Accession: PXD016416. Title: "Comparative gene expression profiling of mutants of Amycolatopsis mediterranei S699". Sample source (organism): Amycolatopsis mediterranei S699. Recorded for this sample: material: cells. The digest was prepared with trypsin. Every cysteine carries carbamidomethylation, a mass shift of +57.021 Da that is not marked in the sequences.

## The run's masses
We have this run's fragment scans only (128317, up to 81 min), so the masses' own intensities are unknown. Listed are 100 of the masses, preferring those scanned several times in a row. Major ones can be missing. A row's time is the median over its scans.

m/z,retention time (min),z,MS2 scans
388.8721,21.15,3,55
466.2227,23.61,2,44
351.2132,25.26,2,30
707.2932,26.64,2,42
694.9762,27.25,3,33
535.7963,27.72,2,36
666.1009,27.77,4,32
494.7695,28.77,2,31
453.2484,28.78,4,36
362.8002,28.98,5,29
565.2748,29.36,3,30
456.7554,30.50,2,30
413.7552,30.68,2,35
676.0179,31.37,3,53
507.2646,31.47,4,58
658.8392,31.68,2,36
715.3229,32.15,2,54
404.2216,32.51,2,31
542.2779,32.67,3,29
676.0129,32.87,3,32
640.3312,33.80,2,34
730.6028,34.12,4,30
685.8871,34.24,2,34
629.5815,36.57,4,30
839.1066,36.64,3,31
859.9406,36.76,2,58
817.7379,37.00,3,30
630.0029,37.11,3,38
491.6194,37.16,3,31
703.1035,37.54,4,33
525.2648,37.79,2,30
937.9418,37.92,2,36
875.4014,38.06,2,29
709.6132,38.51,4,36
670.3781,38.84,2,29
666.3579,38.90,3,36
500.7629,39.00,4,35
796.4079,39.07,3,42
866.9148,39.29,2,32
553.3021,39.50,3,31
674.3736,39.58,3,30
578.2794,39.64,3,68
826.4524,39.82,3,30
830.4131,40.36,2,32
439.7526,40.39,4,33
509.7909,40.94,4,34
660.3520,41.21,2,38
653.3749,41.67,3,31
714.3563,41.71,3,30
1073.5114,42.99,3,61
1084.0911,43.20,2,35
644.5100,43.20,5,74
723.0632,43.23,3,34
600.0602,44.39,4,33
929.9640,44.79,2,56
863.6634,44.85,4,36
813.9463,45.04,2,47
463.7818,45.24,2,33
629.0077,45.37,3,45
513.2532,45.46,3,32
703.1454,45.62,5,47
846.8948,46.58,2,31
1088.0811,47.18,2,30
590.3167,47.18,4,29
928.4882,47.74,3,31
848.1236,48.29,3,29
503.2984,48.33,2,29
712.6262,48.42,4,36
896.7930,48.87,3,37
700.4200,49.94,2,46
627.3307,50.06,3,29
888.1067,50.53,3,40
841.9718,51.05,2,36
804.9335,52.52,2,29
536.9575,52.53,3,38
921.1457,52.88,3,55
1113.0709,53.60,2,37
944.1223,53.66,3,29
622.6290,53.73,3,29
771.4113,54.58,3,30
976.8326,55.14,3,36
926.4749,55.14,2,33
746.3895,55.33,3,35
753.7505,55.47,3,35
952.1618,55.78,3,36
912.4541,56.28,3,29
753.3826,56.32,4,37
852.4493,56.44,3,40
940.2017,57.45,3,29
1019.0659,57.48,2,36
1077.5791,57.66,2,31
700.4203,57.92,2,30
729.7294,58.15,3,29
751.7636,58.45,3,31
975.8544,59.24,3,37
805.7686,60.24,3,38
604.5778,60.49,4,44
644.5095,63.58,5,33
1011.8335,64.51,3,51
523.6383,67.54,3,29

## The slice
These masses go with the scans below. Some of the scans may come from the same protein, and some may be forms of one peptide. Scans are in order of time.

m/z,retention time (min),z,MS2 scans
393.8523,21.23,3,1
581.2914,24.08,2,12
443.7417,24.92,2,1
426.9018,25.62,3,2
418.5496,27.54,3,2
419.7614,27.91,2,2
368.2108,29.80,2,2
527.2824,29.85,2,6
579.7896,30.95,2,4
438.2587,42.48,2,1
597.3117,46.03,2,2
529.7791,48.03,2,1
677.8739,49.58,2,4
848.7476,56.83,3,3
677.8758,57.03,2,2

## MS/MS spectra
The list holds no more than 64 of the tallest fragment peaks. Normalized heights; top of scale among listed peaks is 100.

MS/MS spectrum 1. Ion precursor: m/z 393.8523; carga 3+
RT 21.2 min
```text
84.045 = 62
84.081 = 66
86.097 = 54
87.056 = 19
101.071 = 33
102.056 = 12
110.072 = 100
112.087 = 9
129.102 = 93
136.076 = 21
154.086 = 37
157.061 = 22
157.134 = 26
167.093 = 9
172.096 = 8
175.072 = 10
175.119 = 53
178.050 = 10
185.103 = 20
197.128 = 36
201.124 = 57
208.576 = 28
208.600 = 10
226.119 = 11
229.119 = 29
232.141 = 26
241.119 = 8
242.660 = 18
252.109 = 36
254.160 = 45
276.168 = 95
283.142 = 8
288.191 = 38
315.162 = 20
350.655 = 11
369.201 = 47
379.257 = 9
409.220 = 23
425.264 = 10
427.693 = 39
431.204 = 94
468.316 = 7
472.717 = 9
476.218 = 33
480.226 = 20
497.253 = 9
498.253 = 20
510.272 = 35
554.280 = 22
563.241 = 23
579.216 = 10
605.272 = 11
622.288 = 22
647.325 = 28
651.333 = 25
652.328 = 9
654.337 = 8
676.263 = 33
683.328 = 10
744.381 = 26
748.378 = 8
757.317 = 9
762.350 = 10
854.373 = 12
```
Interpreted peaks: y1 (175.119), y2 (276.168), y5 (563.241), y6^2 (350.655), y7 (757.317), y8 (854.373), y8^2 (427.693), y9^2 (476.218), b2 (229.119), a2 (201.124), int GHG (252.109), int PGHGDD (579.216), immonium E-18 (84.045), immonium E (102.056), immonium H (110.072), immonium R-17 (112.087)
Sequence: VEPPGHGDDTR
Reliability: 99%
Not ruled out: n/a

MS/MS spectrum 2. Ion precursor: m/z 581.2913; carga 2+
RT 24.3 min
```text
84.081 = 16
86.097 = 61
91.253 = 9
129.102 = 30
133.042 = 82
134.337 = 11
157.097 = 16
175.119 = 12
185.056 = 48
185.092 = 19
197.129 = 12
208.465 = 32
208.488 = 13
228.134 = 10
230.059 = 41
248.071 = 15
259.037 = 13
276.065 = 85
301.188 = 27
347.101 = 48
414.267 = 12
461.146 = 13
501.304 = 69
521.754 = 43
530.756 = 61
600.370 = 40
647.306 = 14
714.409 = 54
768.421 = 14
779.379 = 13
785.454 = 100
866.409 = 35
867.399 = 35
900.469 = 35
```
Interpreted peaks: no assignments
Sequence: not identified

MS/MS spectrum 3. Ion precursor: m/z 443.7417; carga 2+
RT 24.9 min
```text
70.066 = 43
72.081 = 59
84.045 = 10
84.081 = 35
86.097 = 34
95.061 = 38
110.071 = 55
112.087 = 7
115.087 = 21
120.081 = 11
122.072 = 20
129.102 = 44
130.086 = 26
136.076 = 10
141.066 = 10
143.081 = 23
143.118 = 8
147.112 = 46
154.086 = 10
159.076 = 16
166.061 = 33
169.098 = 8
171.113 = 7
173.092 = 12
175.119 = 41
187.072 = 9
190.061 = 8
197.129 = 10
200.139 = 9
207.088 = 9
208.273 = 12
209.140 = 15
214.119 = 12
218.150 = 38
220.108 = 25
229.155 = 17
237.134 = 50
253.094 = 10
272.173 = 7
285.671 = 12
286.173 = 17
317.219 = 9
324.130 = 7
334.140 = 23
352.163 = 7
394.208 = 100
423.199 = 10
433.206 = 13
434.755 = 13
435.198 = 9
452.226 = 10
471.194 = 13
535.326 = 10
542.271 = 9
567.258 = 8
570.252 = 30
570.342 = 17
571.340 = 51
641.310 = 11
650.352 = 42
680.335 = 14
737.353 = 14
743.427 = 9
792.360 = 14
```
Interpreted peaks: y1 (147.112), y2 (218.150), y3 (317.219), y5 (535.326), y6 (650.352), y7^2 (394.208), b2 (237.134), b3 (352.163), b4 (423.199), y1-18 (129.102), y1-17 (130.086), y2-18 (200.139), a2 (209.140), int HDA (324.130), int DAF (334.140), int DAFV (433.206), immonium V (72.081), immonium K-17 (84.081), immonium H (110.071), immonium F (120.081)
Sequence: VHDAFVAK
Reliability: 99%
Not ruled out: n/a

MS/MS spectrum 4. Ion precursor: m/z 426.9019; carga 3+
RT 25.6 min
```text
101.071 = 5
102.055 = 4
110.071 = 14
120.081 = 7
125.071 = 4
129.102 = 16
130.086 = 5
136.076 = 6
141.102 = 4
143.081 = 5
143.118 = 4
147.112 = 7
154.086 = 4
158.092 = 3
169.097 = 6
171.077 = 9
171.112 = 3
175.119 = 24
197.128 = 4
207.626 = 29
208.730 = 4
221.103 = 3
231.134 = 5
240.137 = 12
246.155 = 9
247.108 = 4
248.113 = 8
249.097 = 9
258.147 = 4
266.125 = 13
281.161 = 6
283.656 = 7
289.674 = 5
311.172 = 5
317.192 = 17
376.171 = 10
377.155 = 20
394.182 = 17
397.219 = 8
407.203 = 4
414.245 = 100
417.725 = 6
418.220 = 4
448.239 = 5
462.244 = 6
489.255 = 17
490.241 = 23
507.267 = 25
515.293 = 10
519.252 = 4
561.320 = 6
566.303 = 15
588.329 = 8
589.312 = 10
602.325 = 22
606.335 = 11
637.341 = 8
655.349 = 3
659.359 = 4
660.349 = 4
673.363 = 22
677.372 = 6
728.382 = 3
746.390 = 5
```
Interpreted peaks: y1 (175.119), y2 (246.155), y3 (317.192), y4 (414.245), y4^2 (207.626), y5 (515.293), y5^2 (258.147), y6 (602.325), y7 (673.363), b2 (266.125), b3 (394.182), b4 (507.267), b5 (606.335), b6 (677.372), y1-17 (158.092), y4-17 (397.219), y7-18 (655.349), b2-18 (248.113), b2-17 (249.097), b3-18 (376.171), b3-17 (377.155), b4-18 (489.255), b4-17 (490.241), b5-18 (588.329), b5-17 (589.312), b6-18 (659.359), b6-17 (660.349), b7-18 (746.390), a1 (101.071), int PA-28 (141.102), int AA (143.081), int VA-28 (143.118), int PA (169.097), int VA (171.112), immonium H (110.071)
Sequence: QHQLVASTPAAR
Reliability: 99%
Not ruled out: n/a

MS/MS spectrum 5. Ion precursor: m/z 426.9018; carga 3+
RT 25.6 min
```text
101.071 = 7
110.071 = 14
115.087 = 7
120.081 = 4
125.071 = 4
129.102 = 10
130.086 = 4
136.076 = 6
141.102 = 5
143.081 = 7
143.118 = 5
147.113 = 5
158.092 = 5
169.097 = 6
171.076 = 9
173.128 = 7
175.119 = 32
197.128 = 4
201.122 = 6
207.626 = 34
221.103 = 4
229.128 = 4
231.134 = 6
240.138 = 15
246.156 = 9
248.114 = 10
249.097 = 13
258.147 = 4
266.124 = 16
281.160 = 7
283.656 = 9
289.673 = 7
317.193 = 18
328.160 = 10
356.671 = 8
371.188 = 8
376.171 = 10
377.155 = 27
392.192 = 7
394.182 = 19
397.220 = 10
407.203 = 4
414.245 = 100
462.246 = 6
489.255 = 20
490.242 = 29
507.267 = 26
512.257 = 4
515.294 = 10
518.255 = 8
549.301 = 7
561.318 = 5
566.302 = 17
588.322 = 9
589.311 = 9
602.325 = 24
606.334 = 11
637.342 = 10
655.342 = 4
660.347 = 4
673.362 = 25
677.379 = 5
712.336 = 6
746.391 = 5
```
The same precursor as scan 4 and at about the same time. Shared peaks include scan 4's y2, y3, y4, y4^2, y5, y5^2, y6 and y7.
Interpreted peaks: y1 (175.119), y2 (246.156), y3 (317.193), y4 (414.245), y4^2 (207.626), y5 (515.294), y5^2 (258.147), y6 (602.325), y7 (673.362), b2 (266.124), b3 (394.182), b4 (507.267), b5 (606.334), y1-17 (158.092), y2-17 (229.128), y4-17 (397.220), b2-18 (248.114), b2-17 (249.097), b3-18 (376.171), b3-17 (377.155), b4-18 (489.255), b4-17 (490.242), b5-18 (588.322), b5-17 (589.311), b6-17 (660.347), b7-18 (746.391), a1 (101.071), int AA-28 (115.087), int PA-28 (141.102), int AA (143.081), int PA (169.097), immonium H (110.071)
Sequence: QHQLVASTPAAR
Reliability: 99%
Not ruled out: n/a

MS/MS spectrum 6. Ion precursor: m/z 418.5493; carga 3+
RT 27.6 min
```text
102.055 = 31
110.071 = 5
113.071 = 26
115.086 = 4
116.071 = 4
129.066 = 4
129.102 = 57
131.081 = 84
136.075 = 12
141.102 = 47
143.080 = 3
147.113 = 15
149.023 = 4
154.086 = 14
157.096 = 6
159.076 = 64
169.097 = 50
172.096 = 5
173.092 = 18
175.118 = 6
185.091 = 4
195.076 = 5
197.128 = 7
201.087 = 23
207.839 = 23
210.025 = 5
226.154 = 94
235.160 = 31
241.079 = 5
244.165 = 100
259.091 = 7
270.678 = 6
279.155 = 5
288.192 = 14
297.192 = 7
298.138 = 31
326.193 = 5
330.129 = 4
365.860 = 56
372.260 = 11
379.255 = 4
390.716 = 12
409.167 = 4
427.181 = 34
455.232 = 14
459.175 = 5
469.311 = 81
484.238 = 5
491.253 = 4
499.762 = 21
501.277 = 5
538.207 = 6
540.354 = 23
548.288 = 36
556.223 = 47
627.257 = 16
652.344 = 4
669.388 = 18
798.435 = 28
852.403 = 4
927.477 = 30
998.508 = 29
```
Interpreted peaks: no assignments
Sequence: no reliable match

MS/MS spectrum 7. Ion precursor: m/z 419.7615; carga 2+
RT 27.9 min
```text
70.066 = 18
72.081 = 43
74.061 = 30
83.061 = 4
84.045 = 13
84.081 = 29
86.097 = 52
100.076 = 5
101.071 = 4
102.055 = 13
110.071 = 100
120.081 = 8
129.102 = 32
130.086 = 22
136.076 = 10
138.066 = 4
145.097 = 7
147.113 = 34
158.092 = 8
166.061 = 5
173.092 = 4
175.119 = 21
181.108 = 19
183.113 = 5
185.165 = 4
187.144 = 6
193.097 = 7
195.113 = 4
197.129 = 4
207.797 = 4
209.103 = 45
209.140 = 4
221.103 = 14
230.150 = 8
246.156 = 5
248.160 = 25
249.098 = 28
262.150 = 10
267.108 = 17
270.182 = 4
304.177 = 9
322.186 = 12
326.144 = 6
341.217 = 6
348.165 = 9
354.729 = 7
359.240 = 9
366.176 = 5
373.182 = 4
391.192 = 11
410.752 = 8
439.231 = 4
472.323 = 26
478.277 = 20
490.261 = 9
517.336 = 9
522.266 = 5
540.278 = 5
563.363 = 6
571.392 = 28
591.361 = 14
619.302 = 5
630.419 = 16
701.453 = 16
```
Interpreted peaks: y1 (147.113), y2 (248.160), y5 (517.336), y6 (630.419), y7 (701.453), b2 (209.103), b3 (322.186), b5 (478.277), b6 (591.361), y1-18 (129.102), y1-17 (130.086), y2-18 (230.150), b3-18 (304.177), a2 (181.108), a6 (563.363), prec-18^2 (410.752), int LVG (270.182), int ALVG (341.217), immonium V (72.081), immonium T (74.061), immonium K-17 (84.081), immonium L/I (86.097), immonium H (110.071)
Sequence: HALVGLTK
Reliability: 99%
Not ruled out: n/a
Apparently also in the isolation window: EHVLLAR, 2+, precursor 419.25. Ions: y1 (175.119), y2 (246.156), b2 (267.108), y3 (359.240), b3 (366.176), y4 (472.323), y5 (571.392)

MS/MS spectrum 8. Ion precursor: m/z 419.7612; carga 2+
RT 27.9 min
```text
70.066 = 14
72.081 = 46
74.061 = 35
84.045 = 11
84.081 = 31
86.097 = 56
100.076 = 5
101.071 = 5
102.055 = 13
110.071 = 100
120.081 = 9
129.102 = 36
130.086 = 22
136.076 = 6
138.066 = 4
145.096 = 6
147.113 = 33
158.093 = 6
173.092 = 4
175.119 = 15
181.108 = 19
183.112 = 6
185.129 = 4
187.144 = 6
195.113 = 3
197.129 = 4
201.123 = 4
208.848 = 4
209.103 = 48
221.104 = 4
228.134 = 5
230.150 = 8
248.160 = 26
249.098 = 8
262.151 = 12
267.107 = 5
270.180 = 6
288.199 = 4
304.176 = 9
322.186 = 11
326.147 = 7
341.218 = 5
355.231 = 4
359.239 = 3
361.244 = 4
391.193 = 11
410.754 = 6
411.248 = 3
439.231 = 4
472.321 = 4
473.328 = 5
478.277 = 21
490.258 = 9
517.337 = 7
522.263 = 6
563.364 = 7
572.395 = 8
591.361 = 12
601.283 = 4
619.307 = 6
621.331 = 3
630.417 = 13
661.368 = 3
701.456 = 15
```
Same precursor as scan 7 and at about the same time. Shared peaks include scan 7's b3, b5, b6, y1, y2, y5, y6 and y7.
Interpreted peaks: y1 (147.113), y2 (248.160), y3 (361.244), y5 (517.337), y6 (630.417), y7 (701.456), b2 (209.103), b3 (322.186), b5 (478.277), b6 (591.361), y1-18 (129.102), y1-17 (130.086), y2-18 (230.150), y4-17^2 (201.123), b3-18 (304.176), a2 (181.108), a6 (563.364), prec-18^2 (410.754), prec-17^2 (411.248), int AL (185.129), int LVG (270.180), int ALVG (341.218), immonium V (72.081), immonium T (74.061), immonium K-17 (84.081), immonium L/I (86.097), immonium H (110.071)
Sequence: HALVGLTK
Reliability: 99%
Not ruled out: n/a

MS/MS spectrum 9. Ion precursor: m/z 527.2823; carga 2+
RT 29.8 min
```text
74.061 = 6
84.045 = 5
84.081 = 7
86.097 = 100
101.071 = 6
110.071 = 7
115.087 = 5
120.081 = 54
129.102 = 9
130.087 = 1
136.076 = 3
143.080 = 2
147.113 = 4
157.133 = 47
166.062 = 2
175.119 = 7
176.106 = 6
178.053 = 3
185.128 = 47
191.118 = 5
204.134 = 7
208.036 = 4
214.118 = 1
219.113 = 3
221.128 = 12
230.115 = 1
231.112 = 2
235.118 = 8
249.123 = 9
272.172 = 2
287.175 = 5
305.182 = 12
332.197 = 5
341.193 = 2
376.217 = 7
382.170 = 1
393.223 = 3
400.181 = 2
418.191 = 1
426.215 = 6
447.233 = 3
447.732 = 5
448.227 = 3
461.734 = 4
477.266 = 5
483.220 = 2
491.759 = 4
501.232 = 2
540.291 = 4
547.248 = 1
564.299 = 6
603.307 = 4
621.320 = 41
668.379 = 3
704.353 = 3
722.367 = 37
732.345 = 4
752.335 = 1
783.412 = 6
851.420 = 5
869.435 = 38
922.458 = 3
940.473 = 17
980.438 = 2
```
Interpreted peaks: y1 (147.113), y2 (204.134), y3 (305.182), y4 (376.217), y5 (477.266), y6 (564.299), y7 (621.320), y8 (722.367), y9 (869.435), y10 (940.473), b2 (185.128), b3 (332.197), y1-18 (129.102), y1-17 (130.087), y3-18 (287.175), y7-18 (603.307), y8-18 (704.353), y9-18 (851.420), y9-18^2 (426.215), y10-18 (922.458), y10-18^2 (461.734), a2 (157.133), int AF-28 (191.118), int AF (219.113), int FT-28 (221.128), int ATG (230.115), int FT-18 (231.112), int FT (249.123), immonium T (74.061), immonium K-17 (84.081), immonium L/I (86.097), immonium F (120.081)
Sequence: IAFTGSTATGK
Reliability: 99%
Not ruled out: n/a

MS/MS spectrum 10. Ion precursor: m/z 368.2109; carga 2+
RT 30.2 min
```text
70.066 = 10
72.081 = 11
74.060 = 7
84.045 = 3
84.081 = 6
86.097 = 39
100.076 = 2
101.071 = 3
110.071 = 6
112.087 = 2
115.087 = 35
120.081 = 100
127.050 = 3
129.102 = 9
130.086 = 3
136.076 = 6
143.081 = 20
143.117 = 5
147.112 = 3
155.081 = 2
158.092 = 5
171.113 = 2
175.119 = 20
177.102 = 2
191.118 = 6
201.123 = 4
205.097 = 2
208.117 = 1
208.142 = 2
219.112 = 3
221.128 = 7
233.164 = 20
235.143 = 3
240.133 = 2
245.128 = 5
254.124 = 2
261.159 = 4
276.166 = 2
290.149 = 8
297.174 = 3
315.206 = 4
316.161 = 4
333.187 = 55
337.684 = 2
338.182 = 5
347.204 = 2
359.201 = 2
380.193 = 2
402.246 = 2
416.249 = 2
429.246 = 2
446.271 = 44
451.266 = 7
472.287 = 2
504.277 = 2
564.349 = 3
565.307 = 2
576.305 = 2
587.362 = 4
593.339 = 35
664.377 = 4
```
Interpreted peaks: y1 (175.119), y2 (276.166), y3 (333.187), y4 (446.271), y5 (593.339), y5^2 (297.174), y6 (664.377), b2 (143.081), b3 (290.149), y1-17 (158.092), y3-17 (316.161), y4-17 (429.246), a2 (115.087), prec-18^2 (359.201), int LG-28 (143.117), int LG (171.113), int AF-28 (191.118), int AF (219.112), int FL-28 (233.164), int FL (261.159), immonium T (74.060), immonium L/I (86.097), immonium R-17 (112.087), immonium F (120.081)
Sequence: AAFLGTR
Reliability: 99%
Not ruled out: n/a

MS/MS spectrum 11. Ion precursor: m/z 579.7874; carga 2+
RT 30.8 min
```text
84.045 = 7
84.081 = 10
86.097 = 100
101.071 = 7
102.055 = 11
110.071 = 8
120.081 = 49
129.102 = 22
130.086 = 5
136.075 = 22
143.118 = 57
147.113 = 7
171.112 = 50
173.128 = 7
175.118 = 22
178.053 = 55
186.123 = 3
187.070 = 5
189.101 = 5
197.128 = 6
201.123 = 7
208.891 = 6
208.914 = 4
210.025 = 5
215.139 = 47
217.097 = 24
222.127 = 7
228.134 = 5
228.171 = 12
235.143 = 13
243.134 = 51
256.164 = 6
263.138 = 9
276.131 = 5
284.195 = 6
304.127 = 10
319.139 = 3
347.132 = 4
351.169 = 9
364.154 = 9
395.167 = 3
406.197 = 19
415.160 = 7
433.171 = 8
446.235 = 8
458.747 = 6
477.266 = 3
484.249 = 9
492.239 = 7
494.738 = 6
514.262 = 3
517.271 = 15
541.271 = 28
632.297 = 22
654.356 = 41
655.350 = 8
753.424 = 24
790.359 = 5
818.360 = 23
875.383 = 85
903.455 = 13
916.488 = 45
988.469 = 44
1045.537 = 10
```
Interpreted peaks: y1 (175.118), y4 (446.235), y5 (517.271), y6 (632.297), y8 (818.360), y9 (875.383), y10 (988.469), y10^2 (494.738), b2 (171.112), b3 (284.195), a2 (143.118), int LGG (228.134), immonium E-18 (84.045), immonium L/I (86.097), immonium E (102.055)
Sequence: AVLGGEDAVGDR
Reliability: 90%
Not ruled out: n/a
Apparently also in the isolation window: LEYVIGHAEK, 2+, precursor 579.81. Ions: y1 (147.113), b2 (243.134), b3 (406.197), y4 (484.249), y5 (541.271), y6 (654.356), y7 (753.424), y8 (916.488)

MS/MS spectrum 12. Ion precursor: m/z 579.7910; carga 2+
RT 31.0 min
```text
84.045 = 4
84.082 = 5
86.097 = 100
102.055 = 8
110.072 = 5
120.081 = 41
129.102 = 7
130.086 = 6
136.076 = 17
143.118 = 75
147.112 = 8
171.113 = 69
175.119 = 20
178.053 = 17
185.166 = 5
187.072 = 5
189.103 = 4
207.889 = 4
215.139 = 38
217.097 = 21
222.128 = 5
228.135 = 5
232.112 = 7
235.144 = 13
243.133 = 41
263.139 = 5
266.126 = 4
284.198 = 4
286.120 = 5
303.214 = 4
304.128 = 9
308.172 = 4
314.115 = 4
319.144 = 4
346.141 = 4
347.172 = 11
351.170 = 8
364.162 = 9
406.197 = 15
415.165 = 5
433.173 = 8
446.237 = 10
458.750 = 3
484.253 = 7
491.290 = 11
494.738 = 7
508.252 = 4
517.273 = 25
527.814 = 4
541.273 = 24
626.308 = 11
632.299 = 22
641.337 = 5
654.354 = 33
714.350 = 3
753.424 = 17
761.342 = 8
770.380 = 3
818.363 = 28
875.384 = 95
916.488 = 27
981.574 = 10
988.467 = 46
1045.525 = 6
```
Same precursor as scan 11 and at about the same time. Shared peaks include that scan's y1, y4, y5, y6, y8, y9, y10 and y10^2.
Interpreted peaks: y1 (175.119), y4 (446.237), y5 (517.273), y6 (632.299), y7 (761.342), y8 (818.363), y9 (875.384), y10 (988.467), y10^2 (494.738), b2 (171.113), b3 (284.198), a2 (143.118), int GE (187.072), int LGG (228.135), immonium E-18 (84.045), immonium L/I (86.097), immonium E (102.055)
Sequence: AVLGGEDAVGDR
Reliability: 99%
Not ruled out: n/a
Apparently also in the isolation window: LEYVIGHAEK, 2+, precursor 579.81. Ions: y1 (147.112), b2 (243.133), b3 (406.197), y4 (484.253), y5 (541.273), y6 (654.354), y7 (753.424), y8 (916.488), y9 (1045.525)

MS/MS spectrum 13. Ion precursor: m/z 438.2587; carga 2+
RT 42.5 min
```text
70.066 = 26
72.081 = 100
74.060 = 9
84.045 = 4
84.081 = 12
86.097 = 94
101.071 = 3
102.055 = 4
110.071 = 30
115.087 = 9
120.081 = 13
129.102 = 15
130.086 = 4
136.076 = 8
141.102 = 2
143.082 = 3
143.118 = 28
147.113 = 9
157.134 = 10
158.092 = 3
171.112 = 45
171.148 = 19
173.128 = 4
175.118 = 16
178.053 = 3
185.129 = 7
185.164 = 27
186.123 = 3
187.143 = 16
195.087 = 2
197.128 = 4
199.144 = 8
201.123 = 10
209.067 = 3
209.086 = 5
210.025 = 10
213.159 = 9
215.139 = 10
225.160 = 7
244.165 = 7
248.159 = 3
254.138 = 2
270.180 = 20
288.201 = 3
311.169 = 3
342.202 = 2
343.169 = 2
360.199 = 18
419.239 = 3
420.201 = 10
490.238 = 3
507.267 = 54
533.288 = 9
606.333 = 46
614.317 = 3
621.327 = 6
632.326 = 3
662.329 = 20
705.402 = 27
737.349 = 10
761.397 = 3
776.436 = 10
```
Interpreted peaks: y1 (175.118), y4 (360.199), y5 (507.267), y5^2 (254.138), y6 (606.333), y7 (705.402), y8 (776.436), b2 (171.112), b3 (270.180), y1-17 (158.092), y4-17 (343.169), y5-17 (490.238), a2 (143.118), int VV-28 (171.148), int VV (199.144), immonium V (72.081), immonium F (120.081)
Sequence: VAVVFGGAR
Reliability: 99%
Not ruled out: n/a

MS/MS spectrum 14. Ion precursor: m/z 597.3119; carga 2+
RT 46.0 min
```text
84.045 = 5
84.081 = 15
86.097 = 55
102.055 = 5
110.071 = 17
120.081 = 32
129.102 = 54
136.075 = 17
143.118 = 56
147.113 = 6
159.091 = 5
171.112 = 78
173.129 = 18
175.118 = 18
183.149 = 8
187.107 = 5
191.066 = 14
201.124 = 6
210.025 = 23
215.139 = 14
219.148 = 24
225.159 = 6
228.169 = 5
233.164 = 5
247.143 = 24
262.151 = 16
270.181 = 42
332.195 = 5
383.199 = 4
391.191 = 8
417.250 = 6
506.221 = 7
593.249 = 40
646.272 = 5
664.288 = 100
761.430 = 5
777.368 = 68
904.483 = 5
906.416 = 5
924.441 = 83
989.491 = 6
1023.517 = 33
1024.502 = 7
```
Interpreted peaks: y1 (175.118), y2 (262.151), y3 (391.191), y4 (506.221), y5 (593.249), y6 (664.288), y7 (777.368), y8 (924.441), y9 (1023.517), b2 (171.112), b3 (270.181), b4 (417.250), y6-18 (646.272), y8-18 (906.416), a2 (143.118), int VF-28 (219.148), int VF (247.143), int FLA (332.195), immonium E-18 (84.045), immonium L/I (86.097), immonium E (102.055), immonium F (120.081)
Sequence: AVVFLASDESR
Reliability: 99%
Not ruled out: n/a

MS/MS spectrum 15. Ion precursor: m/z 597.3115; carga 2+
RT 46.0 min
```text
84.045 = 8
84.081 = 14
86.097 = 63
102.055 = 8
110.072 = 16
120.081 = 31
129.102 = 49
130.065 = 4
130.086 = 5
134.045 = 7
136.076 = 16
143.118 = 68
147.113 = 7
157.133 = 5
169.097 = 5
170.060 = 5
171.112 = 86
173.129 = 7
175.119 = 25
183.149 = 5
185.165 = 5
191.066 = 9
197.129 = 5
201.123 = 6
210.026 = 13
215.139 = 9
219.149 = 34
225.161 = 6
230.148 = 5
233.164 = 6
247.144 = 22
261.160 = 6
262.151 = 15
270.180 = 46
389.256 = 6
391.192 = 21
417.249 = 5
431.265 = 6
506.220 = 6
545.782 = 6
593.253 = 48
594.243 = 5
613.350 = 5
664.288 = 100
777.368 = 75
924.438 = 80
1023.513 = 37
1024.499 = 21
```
The same precursor as scan 14 and at about the same time. The peaks in common include scan 14's y2, y3, y4, y5, y6, y7, y8 and y9.
Interpreted peaks: y1 (175.119), y2 (262.151), y3 (391.192), y4 (506.220), y5 (593.253), y6 (664.288), y7 (777.368), y8 (924.438), y9 (1023.513), b2 (171.112), b3 (270.180), b4 (417.249), a2 (143.118), a4 (389.256), int VF-28 (219.149), int FL-28 (233.164), int VF (247.144), int FL (261.160), int VFLA (431.265), immonium E-18 (84.045), immonium L/I (86.097), immonium E (102.055), immonium F (120.081)
Sequence: AVVFLASDESR
Reliability: 99%
Not ruled out: n/a

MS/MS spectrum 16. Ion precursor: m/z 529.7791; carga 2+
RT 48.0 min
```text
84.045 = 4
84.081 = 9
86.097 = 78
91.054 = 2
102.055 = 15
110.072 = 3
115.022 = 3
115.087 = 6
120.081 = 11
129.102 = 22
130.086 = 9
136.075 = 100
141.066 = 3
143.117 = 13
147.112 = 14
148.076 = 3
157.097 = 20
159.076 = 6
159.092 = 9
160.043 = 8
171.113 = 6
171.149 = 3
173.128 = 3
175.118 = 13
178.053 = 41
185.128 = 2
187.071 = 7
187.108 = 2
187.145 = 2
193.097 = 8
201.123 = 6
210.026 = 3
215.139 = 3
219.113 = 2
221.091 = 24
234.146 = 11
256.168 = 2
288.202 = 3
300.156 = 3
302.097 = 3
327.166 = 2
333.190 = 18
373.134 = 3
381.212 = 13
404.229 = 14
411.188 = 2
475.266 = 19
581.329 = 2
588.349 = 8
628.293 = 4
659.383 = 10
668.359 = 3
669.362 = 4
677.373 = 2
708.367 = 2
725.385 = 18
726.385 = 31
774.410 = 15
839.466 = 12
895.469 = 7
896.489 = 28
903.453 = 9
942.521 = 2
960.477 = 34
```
Interpreted peaks: y1 (147.112), y2 (234.146), y3 (381.212), y5 (581.329), y6 (668.359), y7 (725.385), b2 (221.091), y1-18 (129.102), y1-17 (130.086), a2 (193.097), immonium K-17 (84.081), immonium L/I (86.097), immonium F (120.081), immonium Y (136.075)
Sequence: YGLGSTVFSK
Reliability: 99%
Not ruled out: n/a
Apparently also in the isolation window: VGEDALAAWK, 2+, precursor 530.28. Ions: b2 (157.097), y2 (333.190), y3 (404.229), y4 (475.266), y5 (588.349), y6 (659.383), y7 (774.410), y8 (903.453), y9 (960.477)

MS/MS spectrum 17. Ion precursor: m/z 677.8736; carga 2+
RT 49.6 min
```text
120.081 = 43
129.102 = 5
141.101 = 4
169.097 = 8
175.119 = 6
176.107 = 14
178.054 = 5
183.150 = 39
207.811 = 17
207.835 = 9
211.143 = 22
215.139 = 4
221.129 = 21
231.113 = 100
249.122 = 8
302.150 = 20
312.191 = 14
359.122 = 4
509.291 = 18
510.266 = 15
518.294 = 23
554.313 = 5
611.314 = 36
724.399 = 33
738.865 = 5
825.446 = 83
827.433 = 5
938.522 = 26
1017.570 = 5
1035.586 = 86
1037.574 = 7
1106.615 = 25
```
Interpreted peaks: y1 (175.119), y4 (510.266), y5 (611.314), y6 (724.399), y7 (825.446), y8 (938.522), y9 (1035.586), y9^2 (518.294), y10 (1106.615), b2 (249.122), y9-18 (1017.570), y9-18^2 (509.291), b2-18 (231.113), b3-18 (302.150), a2 (221.129), int AP-28 (141.101), int AP (169.097), int PL-28 (183.150), int PL (211.143), int LT (215.139), int PLT (312.191), immonium F (120.081)
Sequence: FTAPLTLTSFTR
Reliability: 99%
Not ruled out: n/a

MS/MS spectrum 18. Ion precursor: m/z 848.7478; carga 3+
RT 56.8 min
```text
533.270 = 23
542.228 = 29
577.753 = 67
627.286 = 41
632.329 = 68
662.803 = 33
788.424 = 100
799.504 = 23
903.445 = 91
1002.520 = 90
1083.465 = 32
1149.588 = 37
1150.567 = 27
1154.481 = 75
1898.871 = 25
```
Interpreted peaks: y5 (533.270), y6 (632.329), y8 (788.424), y9 (903.445), y10 (1002.520), y11 (1149.588), b10 (1083.465), b10^2 (542.228), b11 (1154.481), b11^2 (577.753), b12^2 (627.286), b13^2 (662.803)
Sequence: HSIVDATDEDAVAAFVDGVVAETGR
Reliability: 90%
Not ruled out: n/a

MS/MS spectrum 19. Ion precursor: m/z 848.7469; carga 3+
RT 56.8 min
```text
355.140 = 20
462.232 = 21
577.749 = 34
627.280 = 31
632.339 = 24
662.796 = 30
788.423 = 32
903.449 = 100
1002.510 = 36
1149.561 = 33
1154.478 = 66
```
Same precursor as scan 18 and at about the same time. Shared peaks include scan 18's b11, b11^2, b12^2, b13^2, y6, y8, y9 and y10.
Interpreted peaks: y4 (462.232), y6 (632.339), y8 (788.423), y9 (903.449), y10 (1002.510), b11 (1154.478), b11^2 (577.749), b12^2 (627.280), b13^2 (662.796)
Sequence: HSIVDATDEDAVAAFVDGVVAETGR
Reliability: 90%
Not ruled out: n/a

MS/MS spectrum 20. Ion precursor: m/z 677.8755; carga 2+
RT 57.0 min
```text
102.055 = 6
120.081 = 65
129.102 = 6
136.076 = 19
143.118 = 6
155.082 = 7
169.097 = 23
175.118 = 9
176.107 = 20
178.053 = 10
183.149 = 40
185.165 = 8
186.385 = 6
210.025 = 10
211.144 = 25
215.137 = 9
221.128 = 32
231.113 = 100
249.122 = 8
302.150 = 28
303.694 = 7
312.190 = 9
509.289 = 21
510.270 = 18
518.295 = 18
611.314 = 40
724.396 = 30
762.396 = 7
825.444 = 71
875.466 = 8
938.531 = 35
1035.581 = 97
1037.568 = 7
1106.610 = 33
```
Same precursor as scan 17, but 7 min later. The peaks in common include scan 17's y4, y5, y6, y7, y8, y9, y9^2 and y10.
Interpreted peaks: y1 (175.118), y4 (510.270), y5 (611.314), y6 (724.396), y7 (825.444), y8 (938.531), y9 (1035.581), y9^2 (518.295), y10 (1106.610), b2 (249.122), y9-18^2 (509.289), b2-18 (231.113), b3-18 (302.150), a2 (221.128), int AP (169.097), int PL-28 (183.149), int PL (211.144), int LT (215.137), int PLT (312.190), immonium F (120.081)
Sequence: FTAPLTLTSFTR
Reliability: 99%
Not ruled out: n/a

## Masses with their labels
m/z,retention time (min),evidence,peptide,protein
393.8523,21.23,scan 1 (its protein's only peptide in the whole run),VEPPGHGDDTR,Acyl-CoA transferase/carnitine dehydratase (A0A9R0P5E6) (rests on one peptide)
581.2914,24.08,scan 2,unassigned,-
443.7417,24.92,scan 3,VHDAFVAK,Aldehyde dehydrogenase (A0A9R0P7V0)
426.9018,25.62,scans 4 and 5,QHQLVASTPAAR,Short-chain dehydrogenase (A0A9R0UD32)
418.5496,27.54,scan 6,unassigned,-
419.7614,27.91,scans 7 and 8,HALVGLTK,Short-chain dehydrogenase (A0A9R0UD32)
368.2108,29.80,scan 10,AAFLGTR,Short-chain dehydrogenase (A0A9R0UD32)
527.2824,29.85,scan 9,IAFTGSTATGK,Aldehyde dehydrogenase (A0A9R0P7V0)
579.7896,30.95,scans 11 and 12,AVLGGEDAVGDR,Aldehyde dehydrogenase (A0A9R0P7V0)
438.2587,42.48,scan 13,VAVVFGGAR,Short-chain dehydrogenase (A0A9R0UD32)
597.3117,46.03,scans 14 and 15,AVVFLASDESR,Short-chain dehydrogenase (A0A9R0UD32)
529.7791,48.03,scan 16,YGLGSTVFSK,Aldehyde dehydrogenase (A0A9R0P7V0)
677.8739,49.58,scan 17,FTAPLTLTSFTR,Aldehyde dehydrogenase (A0A9R0P7V0)
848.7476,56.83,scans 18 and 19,HSIVDATDEDAVAAFVDGVVAETGR,Short-chain dehydrogenase (A0A9R0UD32)
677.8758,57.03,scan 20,FTAPLTLTSFTR,Aldehyde dehydrogenase (A0A9R0P7V0)

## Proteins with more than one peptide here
- Scans 3, 9, 11, 12, 16, 17 and 20: 5 peptides of Aldehyde dehydrogenase (RAM_46430, A0A9R0P7V0). These scans cover residues 217-227, 289-296, 340-351, 397-406 and 468-479 of its 498 residues.
- Scans 4, 5, 7, 8, 10, 13, 14, 15, 18 and 19: 6 peptides of Short-chain dehydrogenase (RAM_40385, A0A9R0UD32). These scans cover residues 10-18, 52-76, 110-116, 153-160, 200-211 and 221-231 of its 263 residues.